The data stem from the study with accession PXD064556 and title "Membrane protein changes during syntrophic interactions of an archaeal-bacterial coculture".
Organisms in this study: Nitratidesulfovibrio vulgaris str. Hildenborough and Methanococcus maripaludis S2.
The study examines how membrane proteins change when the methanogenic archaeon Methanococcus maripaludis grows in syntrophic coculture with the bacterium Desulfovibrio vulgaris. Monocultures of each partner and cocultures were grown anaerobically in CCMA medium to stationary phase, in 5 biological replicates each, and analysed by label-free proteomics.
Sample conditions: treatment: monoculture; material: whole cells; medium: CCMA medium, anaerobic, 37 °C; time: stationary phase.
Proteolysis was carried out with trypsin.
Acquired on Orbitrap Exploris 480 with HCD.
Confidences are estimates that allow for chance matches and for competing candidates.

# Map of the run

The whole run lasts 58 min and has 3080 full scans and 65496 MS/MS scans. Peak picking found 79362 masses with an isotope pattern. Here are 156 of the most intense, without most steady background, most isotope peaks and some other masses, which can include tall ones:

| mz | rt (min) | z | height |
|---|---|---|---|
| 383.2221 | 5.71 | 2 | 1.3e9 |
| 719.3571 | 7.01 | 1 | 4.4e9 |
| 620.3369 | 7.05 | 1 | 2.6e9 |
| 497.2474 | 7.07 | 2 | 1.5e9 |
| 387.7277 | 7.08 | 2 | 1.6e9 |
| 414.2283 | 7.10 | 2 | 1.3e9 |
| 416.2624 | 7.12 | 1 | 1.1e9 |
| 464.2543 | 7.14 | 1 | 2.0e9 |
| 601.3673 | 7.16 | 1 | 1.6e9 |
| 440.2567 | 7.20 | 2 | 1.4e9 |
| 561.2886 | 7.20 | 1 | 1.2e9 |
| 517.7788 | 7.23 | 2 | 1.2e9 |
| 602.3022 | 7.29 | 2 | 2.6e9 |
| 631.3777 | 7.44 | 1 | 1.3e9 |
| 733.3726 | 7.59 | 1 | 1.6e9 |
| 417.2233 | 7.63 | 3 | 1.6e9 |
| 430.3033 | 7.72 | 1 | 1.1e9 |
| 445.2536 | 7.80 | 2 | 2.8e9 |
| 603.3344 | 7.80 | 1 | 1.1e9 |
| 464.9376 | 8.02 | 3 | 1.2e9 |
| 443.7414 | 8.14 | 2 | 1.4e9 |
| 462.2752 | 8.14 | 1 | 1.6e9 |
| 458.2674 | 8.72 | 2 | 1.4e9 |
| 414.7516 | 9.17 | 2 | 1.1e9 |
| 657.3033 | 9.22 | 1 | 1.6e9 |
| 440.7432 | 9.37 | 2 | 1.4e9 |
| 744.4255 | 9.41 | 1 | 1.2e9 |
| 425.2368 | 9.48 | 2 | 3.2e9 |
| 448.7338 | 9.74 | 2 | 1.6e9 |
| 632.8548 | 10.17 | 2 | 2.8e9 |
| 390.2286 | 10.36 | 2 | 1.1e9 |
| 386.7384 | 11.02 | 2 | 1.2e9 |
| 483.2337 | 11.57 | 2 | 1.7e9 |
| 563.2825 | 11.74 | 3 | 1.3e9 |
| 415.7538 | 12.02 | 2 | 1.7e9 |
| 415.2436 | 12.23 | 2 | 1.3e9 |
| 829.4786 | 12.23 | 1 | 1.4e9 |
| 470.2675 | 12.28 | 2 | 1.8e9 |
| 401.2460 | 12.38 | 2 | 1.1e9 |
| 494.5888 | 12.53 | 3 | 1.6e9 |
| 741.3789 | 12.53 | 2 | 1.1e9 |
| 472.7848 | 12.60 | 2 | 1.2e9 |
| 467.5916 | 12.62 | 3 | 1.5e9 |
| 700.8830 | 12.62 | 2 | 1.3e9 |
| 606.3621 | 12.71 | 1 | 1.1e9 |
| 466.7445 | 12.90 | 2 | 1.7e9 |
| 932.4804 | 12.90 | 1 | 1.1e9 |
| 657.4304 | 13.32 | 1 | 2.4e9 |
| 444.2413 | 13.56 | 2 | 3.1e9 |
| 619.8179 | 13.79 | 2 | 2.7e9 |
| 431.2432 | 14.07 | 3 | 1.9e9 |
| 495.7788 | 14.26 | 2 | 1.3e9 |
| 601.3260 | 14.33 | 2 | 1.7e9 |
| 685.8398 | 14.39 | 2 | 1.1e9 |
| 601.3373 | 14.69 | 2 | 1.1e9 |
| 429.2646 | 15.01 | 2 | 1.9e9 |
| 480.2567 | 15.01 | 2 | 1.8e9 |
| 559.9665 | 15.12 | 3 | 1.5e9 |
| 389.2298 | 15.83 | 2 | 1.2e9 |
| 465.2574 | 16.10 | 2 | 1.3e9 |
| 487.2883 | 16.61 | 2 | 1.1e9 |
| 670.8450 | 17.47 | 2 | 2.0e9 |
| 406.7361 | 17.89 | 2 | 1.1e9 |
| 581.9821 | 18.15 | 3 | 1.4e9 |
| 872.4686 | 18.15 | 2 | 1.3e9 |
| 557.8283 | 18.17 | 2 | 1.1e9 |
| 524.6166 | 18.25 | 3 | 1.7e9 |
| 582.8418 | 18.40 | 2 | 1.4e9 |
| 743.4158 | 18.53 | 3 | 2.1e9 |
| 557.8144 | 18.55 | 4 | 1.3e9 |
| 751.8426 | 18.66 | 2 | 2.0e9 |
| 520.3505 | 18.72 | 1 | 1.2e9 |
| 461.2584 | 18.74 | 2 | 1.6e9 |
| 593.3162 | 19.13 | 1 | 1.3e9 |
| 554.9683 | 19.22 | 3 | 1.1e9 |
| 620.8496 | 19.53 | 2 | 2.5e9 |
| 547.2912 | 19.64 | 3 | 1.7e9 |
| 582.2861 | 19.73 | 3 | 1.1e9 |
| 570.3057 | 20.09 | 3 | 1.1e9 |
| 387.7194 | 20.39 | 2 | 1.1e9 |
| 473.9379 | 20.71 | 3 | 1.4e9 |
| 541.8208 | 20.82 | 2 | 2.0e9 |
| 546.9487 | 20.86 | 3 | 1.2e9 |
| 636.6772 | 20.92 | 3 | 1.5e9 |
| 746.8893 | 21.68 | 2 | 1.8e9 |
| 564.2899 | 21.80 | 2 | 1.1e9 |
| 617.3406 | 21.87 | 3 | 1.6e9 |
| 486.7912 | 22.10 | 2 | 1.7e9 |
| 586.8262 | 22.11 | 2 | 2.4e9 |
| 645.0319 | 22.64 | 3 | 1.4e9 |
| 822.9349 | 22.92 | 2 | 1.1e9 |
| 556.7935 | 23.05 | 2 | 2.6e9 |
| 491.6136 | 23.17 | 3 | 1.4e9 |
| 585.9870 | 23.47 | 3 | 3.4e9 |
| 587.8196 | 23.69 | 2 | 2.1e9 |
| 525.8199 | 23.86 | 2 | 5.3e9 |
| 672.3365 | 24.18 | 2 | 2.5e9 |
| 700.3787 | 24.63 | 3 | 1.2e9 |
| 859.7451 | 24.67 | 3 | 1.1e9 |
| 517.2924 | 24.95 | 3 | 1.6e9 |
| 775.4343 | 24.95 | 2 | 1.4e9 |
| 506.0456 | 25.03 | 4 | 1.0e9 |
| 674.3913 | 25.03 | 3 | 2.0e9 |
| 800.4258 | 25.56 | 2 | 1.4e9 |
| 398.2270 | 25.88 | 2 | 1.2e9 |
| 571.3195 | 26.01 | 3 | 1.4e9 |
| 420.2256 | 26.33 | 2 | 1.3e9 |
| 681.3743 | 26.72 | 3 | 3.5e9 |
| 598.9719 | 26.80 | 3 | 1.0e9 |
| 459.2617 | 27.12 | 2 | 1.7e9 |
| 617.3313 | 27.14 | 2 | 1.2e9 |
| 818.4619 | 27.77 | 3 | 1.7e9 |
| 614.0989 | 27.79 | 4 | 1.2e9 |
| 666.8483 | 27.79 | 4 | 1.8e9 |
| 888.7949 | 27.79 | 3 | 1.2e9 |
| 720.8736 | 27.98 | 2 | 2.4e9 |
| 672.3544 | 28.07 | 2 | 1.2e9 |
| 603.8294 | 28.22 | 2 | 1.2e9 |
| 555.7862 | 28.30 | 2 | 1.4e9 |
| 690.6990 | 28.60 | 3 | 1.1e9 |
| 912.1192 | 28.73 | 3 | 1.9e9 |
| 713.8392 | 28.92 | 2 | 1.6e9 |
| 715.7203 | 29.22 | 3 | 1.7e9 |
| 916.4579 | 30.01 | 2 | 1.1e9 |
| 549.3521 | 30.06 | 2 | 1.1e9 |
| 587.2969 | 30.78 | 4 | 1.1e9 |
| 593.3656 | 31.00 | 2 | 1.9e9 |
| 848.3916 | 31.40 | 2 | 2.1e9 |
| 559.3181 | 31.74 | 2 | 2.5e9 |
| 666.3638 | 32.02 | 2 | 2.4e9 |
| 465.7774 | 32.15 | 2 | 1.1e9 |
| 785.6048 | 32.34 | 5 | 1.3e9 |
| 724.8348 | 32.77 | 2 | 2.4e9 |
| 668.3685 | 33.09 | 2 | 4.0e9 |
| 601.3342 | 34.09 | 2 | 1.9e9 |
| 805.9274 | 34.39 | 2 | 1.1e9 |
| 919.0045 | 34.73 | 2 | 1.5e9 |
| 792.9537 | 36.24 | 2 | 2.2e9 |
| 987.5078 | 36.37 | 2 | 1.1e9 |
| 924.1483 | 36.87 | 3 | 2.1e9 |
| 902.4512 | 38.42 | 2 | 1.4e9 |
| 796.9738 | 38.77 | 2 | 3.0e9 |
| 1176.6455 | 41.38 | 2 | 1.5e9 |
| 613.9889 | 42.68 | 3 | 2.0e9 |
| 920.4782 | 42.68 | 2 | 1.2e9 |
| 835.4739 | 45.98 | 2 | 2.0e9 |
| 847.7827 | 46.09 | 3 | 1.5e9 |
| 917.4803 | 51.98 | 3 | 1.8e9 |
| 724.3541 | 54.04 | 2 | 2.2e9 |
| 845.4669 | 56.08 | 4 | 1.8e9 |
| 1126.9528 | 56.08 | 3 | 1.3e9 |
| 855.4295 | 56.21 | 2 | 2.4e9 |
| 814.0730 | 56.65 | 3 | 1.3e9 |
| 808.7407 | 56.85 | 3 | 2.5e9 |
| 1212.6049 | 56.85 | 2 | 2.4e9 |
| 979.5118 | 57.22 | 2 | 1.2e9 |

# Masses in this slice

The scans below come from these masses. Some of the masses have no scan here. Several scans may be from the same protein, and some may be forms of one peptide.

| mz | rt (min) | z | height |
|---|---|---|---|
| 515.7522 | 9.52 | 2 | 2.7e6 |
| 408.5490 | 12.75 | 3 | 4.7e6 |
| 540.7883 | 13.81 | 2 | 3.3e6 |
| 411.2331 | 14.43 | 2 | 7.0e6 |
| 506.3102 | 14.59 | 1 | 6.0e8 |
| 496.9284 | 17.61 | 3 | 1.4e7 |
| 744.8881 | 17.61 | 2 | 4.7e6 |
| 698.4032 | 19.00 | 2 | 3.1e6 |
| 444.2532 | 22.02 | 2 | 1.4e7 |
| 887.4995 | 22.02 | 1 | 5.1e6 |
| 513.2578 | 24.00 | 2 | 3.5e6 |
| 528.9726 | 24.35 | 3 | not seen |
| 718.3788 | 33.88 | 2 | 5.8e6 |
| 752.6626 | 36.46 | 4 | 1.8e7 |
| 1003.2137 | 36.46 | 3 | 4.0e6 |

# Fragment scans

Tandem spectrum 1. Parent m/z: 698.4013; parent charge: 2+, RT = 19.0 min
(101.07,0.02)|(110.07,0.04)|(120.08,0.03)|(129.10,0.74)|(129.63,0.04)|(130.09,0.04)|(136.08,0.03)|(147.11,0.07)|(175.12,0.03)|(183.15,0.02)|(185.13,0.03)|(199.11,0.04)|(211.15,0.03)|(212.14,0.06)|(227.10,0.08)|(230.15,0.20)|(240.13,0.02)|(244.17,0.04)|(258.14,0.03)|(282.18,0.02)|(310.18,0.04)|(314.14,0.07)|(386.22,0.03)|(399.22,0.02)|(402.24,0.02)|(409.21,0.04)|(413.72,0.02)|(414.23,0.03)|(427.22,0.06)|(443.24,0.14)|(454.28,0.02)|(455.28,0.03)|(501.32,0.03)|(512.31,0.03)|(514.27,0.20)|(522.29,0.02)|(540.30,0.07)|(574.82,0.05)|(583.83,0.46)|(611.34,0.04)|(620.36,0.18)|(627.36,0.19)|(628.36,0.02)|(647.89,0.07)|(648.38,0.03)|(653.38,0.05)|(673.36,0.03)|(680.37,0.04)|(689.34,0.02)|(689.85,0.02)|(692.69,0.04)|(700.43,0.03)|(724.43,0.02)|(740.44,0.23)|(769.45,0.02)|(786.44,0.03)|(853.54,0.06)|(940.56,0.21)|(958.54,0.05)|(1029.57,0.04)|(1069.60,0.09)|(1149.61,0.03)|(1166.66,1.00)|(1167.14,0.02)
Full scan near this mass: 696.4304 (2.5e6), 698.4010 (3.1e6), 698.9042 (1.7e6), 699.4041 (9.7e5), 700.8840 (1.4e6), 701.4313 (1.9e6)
Identified fragments: 175.12 = y1 +R, 386.22 = y3 +PN, 443.24 = y4 +G, 514.27 = y5 +A, 627.36 = y6 +I, 740.44 = y7 +L, 853.54 = y8 +I, 940.56 = y9 +S, 1069.60 = y10 +E, 1166.66 = y11 +P, 583.83 = y11++, 647.89 = y12++ +K, 230.15 = b2 +TK, 769.45 = b7, 611.34 = b12++, 574.82 = y11-H2O++, 212.14 = b2-H2O, 310.18 = b3-NH3, 185.13 = internal-IA, 199.11 = internal-PE-CO, 227.10 = internal-PE, 314.14 = internal-PES, 427.22 = internal-PESI, 540.30 = internal-PESIL, 653.38 = internal-PESILI
First choice: TKPESILIAGPNR (99%)
Source protein: Uncharacterized protein (MMP1268, Q6LXT0)

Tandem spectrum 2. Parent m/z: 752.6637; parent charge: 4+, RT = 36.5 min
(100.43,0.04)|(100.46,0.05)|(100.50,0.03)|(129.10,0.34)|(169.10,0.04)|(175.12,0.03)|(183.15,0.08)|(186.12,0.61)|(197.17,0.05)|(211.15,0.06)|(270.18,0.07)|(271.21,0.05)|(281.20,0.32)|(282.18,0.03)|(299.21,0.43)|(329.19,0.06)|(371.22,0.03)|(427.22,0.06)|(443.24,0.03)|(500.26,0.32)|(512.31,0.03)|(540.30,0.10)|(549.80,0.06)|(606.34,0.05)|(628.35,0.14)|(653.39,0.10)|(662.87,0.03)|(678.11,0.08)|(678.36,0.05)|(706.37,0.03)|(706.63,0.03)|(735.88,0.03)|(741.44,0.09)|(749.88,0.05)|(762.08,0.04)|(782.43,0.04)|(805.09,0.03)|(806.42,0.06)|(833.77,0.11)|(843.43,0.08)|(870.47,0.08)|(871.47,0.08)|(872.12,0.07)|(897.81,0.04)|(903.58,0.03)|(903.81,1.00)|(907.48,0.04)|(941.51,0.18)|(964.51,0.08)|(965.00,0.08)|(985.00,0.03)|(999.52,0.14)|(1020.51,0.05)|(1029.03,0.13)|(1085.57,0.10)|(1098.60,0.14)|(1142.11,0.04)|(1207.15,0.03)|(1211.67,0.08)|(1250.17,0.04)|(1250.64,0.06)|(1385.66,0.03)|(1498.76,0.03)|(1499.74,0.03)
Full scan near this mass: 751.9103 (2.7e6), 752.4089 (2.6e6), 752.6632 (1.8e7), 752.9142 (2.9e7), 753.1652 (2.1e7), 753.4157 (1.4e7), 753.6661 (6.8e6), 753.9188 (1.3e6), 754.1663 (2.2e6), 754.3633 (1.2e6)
Identified fragments: 175.12 = y1 +R, 329.19 = y3 +PG, 443.24 = y4 +N, 500.26 = y5 +G, 628.35 = y6 +K, 741.44 = y7 +L, 371.22 = y7++, 870.47 = y8 +E, 999.52 = y9 +E, 1098.60 = y10 +V, 549.80 = y10++, 1211.67 = y11 +I, 606.34 = y11++, 843.43 = y15++, 907.48 = y16++ +K, 964.51 = y17++ +N, 1029.03 = y18++ +E, 1085.57 = y19++ +I, 1142.11 = y20++ +L, 833.77 = y22+++ +SE, 871.47 = y23+++ +L, 903.81 = y24+++ +P, 678.11 = y24++++, 941.51 = y25+++ +I, 186.12 = b2 +GK, 299.21 = b3 +I, 1020.51 = y18-NH3++, 169.10 = b2-NH3, 281.20 = b3-H2O, 282.18 = b3-NH3, 271.21 = a3, 183.15 = internal-IP-CO, 211.15 = internal-IP, 427.22 = internal-PLSE, 540.30 = internal-PLSEL, 653.39 = internal-PLSELI, 678.36 = y24++++ isotope
First choice: GKIPLSELIENKDDMIIVEELKGNPGR (99%)
Source protein: Probable Brix domain-containing ribosomal biogenesis protein (MMP0247, Q6M0M3)

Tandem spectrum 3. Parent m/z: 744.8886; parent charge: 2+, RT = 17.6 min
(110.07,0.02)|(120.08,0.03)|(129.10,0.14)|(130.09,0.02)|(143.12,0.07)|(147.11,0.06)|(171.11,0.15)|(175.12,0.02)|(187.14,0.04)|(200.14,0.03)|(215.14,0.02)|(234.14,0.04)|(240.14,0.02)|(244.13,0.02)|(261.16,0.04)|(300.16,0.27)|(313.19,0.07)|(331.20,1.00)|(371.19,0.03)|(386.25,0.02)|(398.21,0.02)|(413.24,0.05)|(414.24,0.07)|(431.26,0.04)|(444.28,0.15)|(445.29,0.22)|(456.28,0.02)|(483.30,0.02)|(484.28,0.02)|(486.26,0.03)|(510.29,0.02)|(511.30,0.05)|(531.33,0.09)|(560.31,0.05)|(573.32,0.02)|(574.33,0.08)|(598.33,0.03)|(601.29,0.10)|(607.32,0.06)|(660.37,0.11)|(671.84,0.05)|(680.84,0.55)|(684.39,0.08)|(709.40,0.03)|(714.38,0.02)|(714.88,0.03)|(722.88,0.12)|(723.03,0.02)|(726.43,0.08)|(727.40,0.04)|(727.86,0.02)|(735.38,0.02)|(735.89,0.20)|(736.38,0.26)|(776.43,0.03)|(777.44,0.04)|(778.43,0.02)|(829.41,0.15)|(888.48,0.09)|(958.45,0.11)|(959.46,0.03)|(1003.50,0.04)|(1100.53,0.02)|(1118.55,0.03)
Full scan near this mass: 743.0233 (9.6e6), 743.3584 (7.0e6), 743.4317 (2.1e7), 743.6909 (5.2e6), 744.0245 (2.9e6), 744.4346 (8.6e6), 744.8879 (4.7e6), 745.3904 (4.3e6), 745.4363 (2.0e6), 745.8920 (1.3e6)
Identified fragments: 147.11 = y1 +K, 531.33 = y4 +VRE, 660.37 = y5 +E, 888.48 = y7 +LD, 1003.50 = y8 +D, 1118.55 = y9 +D, 215.14 = b2 +TI, 486.26 = b4 +RD, 601.29 = b5 +D, 714.38 = b6 +L, 829.41 = b7 +D, 958.45 = b8 +E, 607.32 = b10++ +VR, 671.84 = b11++ +E, 129.10 = y1-H2O, 130.09 = y1-NH3, 414.24 = y3-H2O, 1100.53 = y9-H2O, 187.14 = a2, 735.89 = parent-H2O++, 736.38 = parent-NH3++
First choice: TIRDDLDEVREK (99%)
Source protein: Uncharacterized protein (MMP1268, Q6LXT0)

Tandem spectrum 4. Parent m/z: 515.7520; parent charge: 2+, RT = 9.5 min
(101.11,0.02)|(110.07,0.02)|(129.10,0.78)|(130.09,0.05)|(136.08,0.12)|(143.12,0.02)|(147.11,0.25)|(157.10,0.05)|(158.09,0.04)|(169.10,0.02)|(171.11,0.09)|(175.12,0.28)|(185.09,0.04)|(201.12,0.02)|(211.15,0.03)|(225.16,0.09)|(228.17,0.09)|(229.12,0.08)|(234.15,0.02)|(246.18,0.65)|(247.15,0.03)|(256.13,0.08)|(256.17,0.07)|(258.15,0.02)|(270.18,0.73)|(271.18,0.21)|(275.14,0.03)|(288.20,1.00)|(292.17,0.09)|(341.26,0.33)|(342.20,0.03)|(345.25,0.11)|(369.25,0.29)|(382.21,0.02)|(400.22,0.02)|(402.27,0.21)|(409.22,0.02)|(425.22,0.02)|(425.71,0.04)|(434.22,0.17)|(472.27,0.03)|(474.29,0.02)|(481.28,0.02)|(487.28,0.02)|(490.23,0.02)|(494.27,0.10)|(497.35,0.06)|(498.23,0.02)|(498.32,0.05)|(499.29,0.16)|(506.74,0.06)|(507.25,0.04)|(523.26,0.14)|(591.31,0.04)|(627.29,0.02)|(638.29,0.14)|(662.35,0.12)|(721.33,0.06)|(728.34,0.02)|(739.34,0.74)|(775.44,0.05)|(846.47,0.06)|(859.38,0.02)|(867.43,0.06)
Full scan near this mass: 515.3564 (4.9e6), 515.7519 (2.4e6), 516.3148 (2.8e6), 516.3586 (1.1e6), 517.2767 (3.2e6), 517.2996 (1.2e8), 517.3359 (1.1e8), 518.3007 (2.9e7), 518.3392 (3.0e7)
Identified fragments: 175.12 = y1 +R, 409.22 = y3 +FS, 523.26 = y4 +N, 638.29 = y5 +D, 739.34 = y6 +T, 867.43 = y7 +K, 434.22 = y7++, 292.17 = b2 +YK, 158.09 = y1-NH3, 721.33 = y6-H2O, 425.22 = y7-H2O++, 425.71 = y7-NH3++, 275.14 = b2-NH3, 490.23 = b4-H2O, 506.74 = parent-H2O++, 101.11 = imm. K, 136.08 = imm. Y
First choice: YKTDNFSR (99%)
Source protein: Uncharacterized protein (MMP1268, Q6LXT0)

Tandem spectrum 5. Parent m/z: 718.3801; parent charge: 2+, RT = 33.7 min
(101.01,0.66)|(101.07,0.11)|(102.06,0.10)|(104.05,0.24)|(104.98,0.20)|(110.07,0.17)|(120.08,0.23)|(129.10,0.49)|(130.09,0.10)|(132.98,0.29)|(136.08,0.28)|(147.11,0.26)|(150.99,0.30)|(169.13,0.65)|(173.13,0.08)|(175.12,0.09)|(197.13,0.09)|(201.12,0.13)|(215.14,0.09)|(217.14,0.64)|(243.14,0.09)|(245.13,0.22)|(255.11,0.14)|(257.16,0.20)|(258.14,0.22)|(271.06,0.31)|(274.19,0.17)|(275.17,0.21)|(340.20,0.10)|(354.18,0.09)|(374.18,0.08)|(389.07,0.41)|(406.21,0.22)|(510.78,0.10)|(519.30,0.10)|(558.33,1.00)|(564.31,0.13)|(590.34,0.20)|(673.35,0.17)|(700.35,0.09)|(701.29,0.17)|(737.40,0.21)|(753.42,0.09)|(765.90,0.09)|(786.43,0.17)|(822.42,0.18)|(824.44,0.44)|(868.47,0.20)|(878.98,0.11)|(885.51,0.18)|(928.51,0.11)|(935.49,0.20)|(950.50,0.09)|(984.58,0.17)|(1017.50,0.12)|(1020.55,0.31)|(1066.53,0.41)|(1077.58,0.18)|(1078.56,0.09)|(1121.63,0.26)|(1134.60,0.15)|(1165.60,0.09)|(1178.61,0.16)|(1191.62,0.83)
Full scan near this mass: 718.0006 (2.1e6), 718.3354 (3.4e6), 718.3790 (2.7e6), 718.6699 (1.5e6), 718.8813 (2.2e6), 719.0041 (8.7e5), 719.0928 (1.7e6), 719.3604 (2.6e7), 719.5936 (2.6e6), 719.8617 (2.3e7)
Identified fragments: 147.11 = y1 +K, 275.17 = y2 +Q, 406.21 = y3 +M, 519.30 = y4 +I, 590.34 = y5 +A, 737.40 = y6 +F, 824.44 = y7 +S, 1020.55 = y9 +PV, 510.78 = y9++, 1077.58 = y10 +G, 1134.60 = y11 +G, 1191.62 = y12 +G, 245.13 = b2 +LM, 129.10 = y1-H2O, 130.09 = y1-NH3, 257.16 = y2-H2O, 258.14 = y2-NH3, 217.14 = a2, 101.07 = imm. Q, 104.05 = imm. M, 120.08 = imm. F
First choice: LMGGGPVSFAIMQK (99%)
Source protein: Uncharacterized protein (MMP1268, Q6LXT0)

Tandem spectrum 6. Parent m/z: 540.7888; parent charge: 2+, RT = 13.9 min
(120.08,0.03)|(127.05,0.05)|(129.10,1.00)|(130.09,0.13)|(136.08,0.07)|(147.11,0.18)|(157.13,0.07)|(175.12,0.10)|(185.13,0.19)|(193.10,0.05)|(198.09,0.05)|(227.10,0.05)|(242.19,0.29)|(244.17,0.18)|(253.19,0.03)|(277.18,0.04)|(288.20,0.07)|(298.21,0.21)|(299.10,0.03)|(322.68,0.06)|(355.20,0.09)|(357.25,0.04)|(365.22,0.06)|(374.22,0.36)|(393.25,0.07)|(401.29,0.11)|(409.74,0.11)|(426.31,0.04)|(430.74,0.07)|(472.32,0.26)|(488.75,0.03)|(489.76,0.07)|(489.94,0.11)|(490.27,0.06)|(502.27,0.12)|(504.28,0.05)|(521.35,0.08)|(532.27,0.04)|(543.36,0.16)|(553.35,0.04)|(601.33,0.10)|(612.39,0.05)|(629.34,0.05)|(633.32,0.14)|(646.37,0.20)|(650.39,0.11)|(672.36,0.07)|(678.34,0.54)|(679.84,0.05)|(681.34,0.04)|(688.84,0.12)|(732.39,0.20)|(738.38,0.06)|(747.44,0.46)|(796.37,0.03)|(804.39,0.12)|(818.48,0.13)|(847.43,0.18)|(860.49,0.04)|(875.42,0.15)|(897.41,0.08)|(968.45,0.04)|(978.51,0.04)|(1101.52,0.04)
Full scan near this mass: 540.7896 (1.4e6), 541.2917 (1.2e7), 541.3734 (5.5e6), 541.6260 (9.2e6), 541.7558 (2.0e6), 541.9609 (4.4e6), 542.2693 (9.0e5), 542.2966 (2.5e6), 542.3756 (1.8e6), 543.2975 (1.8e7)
Identified fragments: 175.12 = y1 +R, 504.28 = y4 +ISE, 633.32 = y5 +E, 732.39 = y6 +V, 860.49 = y7 +K, 430.74 = y7++, 193.10 = a2, 532.27 = parent-NH3++, 136.08 = imm. Y
First choice: GYKVEISER (85%)
Source protein: Uncharacterized protein (MMP1268, Q6LXT0)

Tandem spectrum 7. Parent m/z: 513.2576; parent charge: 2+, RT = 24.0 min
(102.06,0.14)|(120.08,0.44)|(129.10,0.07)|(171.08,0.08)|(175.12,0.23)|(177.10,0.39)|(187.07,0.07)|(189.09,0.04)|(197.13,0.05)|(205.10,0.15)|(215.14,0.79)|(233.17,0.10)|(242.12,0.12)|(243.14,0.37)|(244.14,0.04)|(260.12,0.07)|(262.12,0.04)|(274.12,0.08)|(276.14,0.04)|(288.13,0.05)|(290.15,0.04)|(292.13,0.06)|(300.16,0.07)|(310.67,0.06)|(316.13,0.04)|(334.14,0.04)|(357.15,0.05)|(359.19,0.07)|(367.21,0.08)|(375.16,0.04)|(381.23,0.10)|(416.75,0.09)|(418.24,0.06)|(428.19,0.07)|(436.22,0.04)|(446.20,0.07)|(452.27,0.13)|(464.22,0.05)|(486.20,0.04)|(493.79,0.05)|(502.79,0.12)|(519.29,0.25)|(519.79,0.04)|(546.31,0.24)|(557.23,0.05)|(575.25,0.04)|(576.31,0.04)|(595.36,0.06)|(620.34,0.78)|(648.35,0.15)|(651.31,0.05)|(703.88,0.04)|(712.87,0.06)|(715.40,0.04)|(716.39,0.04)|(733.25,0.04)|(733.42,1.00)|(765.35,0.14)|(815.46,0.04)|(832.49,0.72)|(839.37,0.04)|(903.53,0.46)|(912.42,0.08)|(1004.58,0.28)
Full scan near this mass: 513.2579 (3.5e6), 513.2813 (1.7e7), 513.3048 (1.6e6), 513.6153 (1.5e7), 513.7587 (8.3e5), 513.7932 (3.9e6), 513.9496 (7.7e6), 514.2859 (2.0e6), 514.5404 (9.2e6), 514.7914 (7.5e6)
Identified fragments: 912.42 = y7, 651.31 = b5, 765.35 = b6 +N, 129.10 = y1-H2O, 233.17 = a2, 102.06 = imm. E, 120.08 = imm. F
First choice: IFNFENNK (90%)
Source protein: Probable Brix domain-containing ribosomal biogenesis protein (MMP0247, Q6M0M3)
Probable second peptide in the scan: LEGFSTAVITTKDR, charge 3, m/z 513.28; its peaks: 175.12 = y1, 243.14 = b2, 290.15 = y2, 300.16 = b3, 418.24 = y3, 519.29 = y4, 620.34 = y5, 733.42 = y6, 832.49 = y7, 903.53 = y8, 1004.58 = y9

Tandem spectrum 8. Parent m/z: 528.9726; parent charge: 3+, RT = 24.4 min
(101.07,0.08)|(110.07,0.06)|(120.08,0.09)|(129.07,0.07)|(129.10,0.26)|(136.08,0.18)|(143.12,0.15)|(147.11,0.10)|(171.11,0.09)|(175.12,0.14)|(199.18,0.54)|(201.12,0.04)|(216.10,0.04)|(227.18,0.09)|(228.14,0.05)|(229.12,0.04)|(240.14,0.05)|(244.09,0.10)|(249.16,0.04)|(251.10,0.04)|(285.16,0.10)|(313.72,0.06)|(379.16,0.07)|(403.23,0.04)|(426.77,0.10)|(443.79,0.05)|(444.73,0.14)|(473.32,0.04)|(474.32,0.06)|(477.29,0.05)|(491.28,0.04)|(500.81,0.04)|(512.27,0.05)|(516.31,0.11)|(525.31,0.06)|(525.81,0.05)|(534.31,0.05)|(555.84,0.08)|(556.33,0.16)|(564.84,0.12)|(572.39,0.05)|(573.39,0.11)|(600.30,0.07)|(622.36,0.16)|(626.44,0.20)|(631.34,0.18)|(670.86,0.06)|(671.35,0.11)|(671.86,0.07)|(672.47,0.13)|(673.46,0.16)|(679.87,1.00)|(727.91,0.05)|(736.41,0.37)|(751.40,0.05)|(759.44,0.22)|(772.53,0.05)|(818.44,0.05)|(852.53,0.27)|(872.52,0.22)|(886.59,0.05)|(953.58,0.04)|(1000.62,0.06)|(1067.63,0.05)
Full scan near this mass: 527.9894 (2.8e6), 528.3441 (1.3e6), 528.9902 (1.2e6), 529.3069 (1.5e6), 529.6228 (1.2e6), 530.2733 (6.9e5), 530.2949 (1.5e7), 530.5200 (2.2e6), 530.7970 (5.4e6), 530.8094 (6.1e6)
Identified fragments: 175.12 = y1 +R, 403.23 = y3 +VE, 516.31 = y4 +I, 631.34 = y5 +D, 759.44 = y6 +K, 872.52 = y7 +L, 1000.62 = y8 +K, 500.81 = y8++, 564.84 = y9++ +Q, 622.36 = y10++ +D, 679.87 = y11++ +D, 736.41 = y12++ +I, 491.28 = y12+++, 227.18 = b2 +LI, 555.84 = y9-H2O++, 556.33 = y9-NH3++, 670.86 = y11-H2O++, 727.91 = y12-NH3++, 199.18 = a2, 201.12 = internal-ID-CO, 229.12 = internal-ID, 101.07 = imm. Q
First choice: LIDDQKLKDIVER (99%)
Source protein: Uncharacterized protein (MMP1268, Q6LXT0)
Probable second peptide in the scan: AGDYINTPEPLLKR, charge 3, m/z 529.62; its peaks: 129.07 = b2, 244.09 = b3, 626.44 = y5, 852.53 = y7, 953.58 = y8, 1067.63 = y9

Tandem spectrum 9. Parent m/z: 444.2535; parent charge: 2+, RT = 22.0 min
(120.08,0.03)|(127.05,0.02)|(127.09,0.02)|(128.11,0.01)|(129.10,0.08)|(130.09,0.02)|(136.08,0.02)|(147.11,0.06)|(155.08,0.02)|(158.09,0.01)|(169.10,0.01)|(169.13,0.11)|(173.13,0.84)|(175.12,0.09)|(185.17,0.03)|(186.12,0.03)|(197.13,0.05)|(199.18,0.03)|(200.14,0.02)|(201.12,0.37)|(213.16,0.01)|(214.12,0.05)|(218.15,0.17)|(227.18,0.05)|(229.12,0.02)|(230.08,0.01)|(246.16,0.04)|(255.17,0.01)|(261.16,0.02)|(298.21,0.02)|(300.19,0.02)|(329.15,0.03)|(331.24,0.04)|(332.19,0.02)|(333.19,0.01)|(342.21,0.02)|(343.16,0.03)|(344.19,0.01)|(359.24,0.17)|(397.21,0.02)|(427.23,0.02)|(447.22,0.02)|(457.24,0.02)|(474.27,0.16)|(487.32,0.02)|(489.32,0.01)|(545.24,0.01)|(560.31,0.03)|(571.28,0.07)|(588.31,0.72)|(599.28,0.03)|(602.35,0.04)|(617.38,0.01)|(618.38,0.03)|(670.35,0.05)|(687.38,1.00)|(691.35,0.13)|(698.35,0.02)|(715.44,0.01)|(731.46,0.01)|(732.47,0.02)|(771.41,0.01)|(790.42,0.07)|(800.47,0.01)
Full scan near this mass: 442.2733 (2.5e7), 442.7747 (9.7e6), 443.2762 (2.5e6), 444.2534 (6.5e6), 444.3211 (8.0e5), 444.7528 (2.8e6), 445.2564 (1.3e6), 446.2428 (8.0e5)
Identified fragments: 175.12 = y1 +R, 246.16 = y2 +A, 359.24 = y3 +L, 474.27 = y4 +D, 588.31 = y5 +N, 687.38 = y6 +V, 344.19 = y6++, 800.47 = y7 +L, 201.12 = b2 +SL, 300.19 = b3 +V, 158.09 = y1-NH3, 342.21 = y3-NH3, 457.24 = y4-NH3, 229.12 = y4-NH3++, 571.28 = y5-NH3, 670.35 = y6-NH3, 397.21 = b4-NH3, 173.13 = a2, 185.17 = internal-LV-CO, 186.12 = internal-VN-CO, 213.16 = internal-LV, 214.12 = internal-VN, 230.08 = internal-ND, 329.15 = internal-VND, 343.16 = internal-NDL
First choice: SLVNDLAR (99%)
Source protein: Probable Brix domain-containing ribosomal biogenesis protein (MMP0247, Q6M0M3)

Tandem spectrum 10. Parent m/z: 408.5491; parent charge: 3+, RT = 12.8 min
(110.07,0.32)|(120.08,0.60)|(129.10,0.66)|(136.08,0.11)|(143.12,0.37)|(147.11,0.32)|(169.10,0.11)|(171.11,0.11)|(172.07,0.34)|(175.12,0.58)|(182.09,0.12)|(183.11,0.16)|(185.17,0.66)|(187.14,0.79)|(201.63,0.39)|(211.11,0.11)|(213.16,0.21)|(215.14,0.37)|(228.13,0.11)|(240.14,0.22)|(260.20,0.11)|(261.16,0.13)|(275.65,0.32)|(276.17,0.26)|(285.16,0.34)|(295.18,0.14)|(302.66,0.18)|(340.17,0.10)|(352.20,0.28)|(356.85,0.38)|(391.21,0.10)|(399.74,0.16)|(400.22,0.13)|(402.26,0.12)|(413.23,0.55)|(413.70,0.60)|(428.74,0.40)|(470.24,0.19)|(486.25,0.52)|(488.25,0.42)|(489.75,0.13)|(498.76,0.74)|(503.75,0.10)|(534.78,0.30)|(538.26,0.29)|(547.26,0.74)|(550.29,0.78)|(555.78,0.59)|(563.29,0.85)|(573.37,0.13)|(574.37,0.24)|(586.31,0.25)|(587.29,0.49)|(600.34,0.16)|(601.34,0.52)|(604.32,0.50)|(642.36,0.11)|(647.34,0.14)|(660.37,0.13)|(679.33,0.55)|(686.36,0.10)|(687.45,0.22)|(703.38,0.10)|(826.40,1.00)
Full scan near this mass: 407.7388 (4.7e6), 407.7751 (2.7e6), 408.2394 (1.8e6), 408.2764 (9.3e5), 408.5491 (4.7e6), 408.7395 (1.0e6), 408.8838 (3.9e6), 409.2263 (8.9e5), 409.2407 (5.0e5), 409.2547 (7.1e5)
Identified fragments: 175.12 = y1 +R, 276.17 = y2 +T, 413.23 = y3 +H, 550.29 = y4 +H, 275.65 = y4++, 679.33 = y5 +E, 340.17 = y5++, 826.40 = y6 +F, 413.70 = y6++, 470.24 = y7++ +L, 498.76 = y8++ +G, 555.78 = y9++ +N, 228.13 = b2 +IN, 285.16 = b3 +G, 489.75 = y8-H2O++, 547.26 = y9-NH3++, 211.11 = b2-NH3, 143.12 = internal-GL-CO, 171.11 = internal-GL, 172.07 = internal-NG, 110.07 = imm. H, 120.08 = imm. F
First choice: INGLFEHHTR (99%)
Source protein: Uncharacterized protein (MMP1268, Q6LXT0)

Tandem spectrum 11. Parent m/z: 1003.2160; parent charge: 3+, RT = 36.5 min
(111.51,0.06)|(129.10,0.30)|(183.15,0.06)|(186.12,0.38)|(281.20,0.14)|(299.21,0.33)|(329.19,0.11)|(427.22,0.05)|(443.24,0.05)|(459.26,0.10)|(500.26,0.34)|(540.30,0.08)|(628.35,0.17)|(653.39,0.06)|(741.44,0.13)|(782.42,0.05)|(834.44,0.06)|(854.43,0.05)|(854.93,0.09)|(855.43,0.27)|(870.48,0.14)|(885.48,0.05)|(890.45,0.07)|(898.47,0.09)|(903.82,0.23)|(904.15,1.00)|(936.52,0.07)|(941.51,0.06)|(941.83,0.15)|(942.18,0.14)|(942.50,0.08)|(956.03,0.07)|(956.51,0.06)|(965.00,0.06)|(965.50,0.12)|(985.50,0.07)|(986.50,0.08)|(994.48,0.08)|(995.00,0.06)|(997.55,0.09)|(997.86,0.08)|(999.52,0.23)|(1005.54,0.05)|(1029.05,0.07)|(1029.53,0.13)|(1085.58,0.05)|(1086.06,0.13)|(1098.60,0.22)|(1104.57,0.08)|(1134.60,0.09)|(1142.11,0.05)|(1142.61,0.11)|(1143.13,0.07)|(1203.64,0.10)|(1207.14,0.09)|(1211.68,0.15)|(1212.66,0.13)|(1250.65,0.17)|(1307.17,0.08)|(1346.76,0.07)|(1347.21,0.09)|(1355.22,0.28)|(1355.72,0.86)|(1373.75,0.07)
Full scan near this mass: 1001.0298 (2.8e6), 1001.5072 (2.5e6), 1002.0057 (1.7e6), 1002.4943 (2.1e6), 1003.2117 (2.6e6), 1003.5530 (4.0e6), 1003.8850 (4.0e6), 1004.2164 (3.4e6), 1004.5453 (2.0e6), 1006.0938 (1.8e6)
The same neutral mass as scan 2, at another charge and at about the same time. Shared peaks include that scan's y8, y9, y10, y11, y19++, y20++, y24+++ and y25+++.
Identified fragments: 329.19 = y3 +PGR, 443.24 = y4 +N, 500.26 = y5 +G, 628.35 = y6 +K, 741.44 = y7 +L, 870.48 = y8 +E, 999.52 = y9 +E, 1098.60 = y10 +V, 1211.68 = y11 +I, 1085.58 = y19++, 1142.11 = y20++ +L, 1355.22 = y24++, 903.82 = y24+++, 941.51 = y25+++ +I, 186.12 = b2 +GK, 299.21 = b3 +I, 898.47 = y16-H2O++, 281.20 = b3-H2O, 997.55 = parent-NH3+++, 427.22 = internal-PLSE, 653.39 = internal-PLSELI, 941.83 = y25+++ isotope, 1142.61 = y20++ isotope, 1355.72 = y24++ isotope
First choice: GKIPLSELIENKDDMIIVEELKGNPGR (99%)
Source protein: Probable Brix domain-containing ribosomal biogenesis protein (MMP0247, Q6M0M3)

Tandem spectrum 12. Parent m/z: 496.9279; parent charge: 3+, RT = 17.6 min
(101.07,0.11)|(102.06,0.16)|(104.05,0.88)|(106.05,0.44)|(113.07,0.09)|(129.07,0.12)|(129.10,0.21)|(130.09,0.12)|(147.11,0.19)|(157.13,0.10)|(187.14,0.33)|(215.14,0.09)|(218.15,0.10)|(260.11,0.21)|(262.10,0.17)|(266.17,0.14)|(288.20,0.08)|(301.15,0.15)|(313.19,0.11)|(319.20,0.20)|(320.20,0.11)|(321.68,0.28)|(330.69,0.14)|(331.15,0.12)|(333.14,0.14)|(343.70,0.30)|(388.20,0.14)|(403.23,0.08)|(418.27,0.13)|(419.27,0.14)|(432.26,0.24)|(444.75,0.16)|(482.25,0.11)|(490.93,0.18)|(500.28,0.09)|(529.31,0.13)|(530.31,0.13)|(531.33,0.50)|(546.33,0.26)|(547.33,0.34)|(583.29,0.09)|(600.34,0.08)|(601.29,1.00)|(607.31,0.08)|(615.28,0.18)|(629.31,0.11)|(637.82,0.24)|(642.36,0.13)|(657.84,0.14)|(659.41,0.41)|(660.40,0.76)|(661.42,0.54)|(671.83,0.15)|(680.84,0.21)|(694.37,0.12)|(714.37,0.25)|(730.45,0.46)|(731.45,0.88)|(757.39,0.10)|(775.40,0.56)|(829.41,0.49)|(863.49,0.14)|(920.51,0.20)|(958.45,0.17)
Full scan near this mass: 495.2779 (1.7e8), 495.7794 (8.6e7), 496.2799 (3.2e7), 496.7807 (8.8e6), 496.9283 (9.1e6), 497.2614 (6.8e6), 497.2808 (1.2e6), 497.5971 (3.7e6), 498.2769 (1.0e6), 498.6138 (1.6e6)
The same neutral mass as scan 3, at another charge and at about the same time. Shared peaks include scan 3's b5, b6, b7, b8, b10++, b11++, y1 and y4.
Identified fragments: 147.11 = y1 +K, 432.26 = y3 +RE, 531.33 = y4 +V, 266.17 = y4++, 330.69 = y5++ +E, 775.40 = y6 +D, 388.20 = y6++, 444.75 = y7++ +L, 637.82 = y10++ +RDD, 694.37 = y11++ +I, 215.14 = b2 +TI, 601.29 = b5 +RDD, 301.15 = b5++, 714.37 = b6 +L, 829.41 = b7 +D, 958.45 = b8 +E, 607.31 = b10++ +VR, 671.83 = b11++ +E, 129.10 = y1-H2O, 130.09 = y1-NH3, 642.36 = y5-H2O, 321.68 = y5-H2O++, 757.39 = y6-H2O, 629.31 = y10-NH3++, 583.29 = b5-H2O, 187.14 = a2, 490.93 = parent-H2O+++, 102.06 = imm. E
First choice: TIRDDLDEVREK (99%)
Source protein: Uncharacterized protein (MMP1268, Q6LXT0)

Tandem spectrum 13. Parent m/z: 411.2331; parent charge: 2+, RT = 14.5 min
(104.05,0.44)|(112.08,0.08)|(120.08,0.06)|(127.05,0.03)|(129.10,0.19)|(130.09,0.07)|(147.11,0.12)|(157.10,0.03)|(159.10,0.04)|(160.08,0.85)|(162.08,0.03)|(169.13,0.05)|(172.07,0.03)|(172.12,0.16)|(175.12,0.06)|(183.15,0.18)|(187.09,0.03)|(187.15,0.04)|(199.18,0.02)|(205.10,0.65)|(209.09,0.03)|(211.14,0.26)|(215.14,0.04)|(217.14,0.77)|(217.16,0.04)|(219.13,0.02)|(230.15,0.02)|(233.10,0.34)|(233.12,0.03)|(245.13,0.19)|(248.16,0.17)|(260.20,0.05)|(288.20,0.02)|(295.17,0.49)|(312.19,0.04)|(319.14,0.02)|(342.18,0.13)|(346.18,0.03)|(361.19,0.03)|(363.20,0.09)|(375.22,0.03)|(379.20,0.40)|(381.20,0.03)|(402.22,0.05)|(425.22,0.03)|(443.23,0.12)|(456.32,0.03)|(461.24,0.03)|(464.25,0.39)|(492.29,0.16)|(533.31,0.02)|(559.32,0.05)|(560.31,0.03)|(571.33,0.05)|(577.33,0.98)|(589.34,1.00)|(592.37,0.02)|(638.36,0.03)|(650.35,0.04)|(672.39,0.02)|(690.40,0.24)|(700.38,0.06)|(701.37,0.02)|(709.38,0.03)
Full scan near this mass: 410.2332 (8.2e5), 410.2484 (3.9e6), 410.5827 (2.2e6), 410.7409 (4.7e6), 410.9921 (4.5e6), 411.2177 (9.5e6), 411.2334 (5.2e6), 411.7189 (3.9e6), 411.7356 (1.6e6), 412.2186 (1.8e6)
Identified fragments: 175.12 = y1 +R, 363.20 = y3 +TS, 464.25 = y4 +T, 577.33 = y5 +I, 245.13 = b2 +MI, 560.31 = b5 +ITT, 346.18 = y3-NH3, 559.32 = y5-H2O, 217.14 = a2, 402.22 = parent-H2O++, 104.05 = imm. M
First choice: MIITTSR (70%)
Source protein: Probable Brix domain-containing ribosomal biogenesis protein (MMP0247, Q6M0M3), if the peptide is right
Probable second peptide in the scan: MTPIMTK, charge 2, m/z 411.22; its peaks: 147.11 = y1, 233.10 = b2, 248.16 = y2, 379.20 = y3, 443.23 = b4, 492.29 = y4, 589.34 = y5

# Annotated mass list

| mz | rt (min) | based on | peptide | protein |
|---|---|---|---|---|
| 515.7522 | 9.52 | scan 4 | YKTDNFSR | Uncharacterized protein (Q6LXT0) |
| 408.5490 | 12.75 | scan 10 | INGLFEHHTR | Uncharacterized protein (Q6LXT0) |
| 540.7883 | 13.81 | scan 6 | GYKVEISER | Uncharacterized protein (Q6LXT0) |
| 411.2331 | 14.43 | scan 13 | MIITTSR (uncertain) | MMP0247, if the peptide is right |
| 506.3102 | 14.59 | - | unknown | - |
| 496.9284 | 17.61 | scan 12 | TIRDDLDEVREK | Uncharacterized protein (Q6LXT0) |
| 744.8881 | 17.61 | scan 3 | TIRDDLDEVREK | Uncharacterized protein (Q6LXT0) |
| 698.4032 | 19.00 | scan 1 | TKPESILIAGPNR | Uncharacterized protein (Q6LXT0) |
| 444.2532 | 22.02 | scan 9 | SLVNDLAR | MMP0247 |
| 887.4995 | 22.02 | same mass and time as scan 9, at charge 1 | SLVNDLAR | MMP0247 |
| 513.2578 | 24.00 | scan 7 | IFNFENNK | MMP0247 |
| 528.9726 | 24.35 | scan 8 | LIDDQKLKDIVER | Uncharacterized protein (Q6LXT0) |
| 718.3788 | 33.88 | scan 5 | LMGGGPVSFAIMQK | Uncharacterized protein (Q6LXT0) |
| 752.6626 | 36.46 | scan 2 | GKIPLSELIENKDDMIIVEELKGNPGR | MMP0247 |
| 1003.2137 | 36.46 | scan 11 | GKIPLSELIENKDDMIIVEELKGNPGR | MMP0247 |

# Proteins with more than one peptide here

- Scans 1, 3, 4, 5, 6, 8, 10 and 12: 7 peptides of Uncharacterized protein (MMP1268, Q6LXT0). These scans cover residues 56-69, 73-81, 85-96, 178-185, 245-267 and 292-304 of its 338 residues.
- Scans 2, 7, 9 and 11: 3 peptides of Probable Brix domain-containing ribosomal biogenesis protein (MMP0247, Q6M0M3). These scans cover residues 15-22, 32-58 and 61-68 of its 164 residues. Scan 13 may belong here too.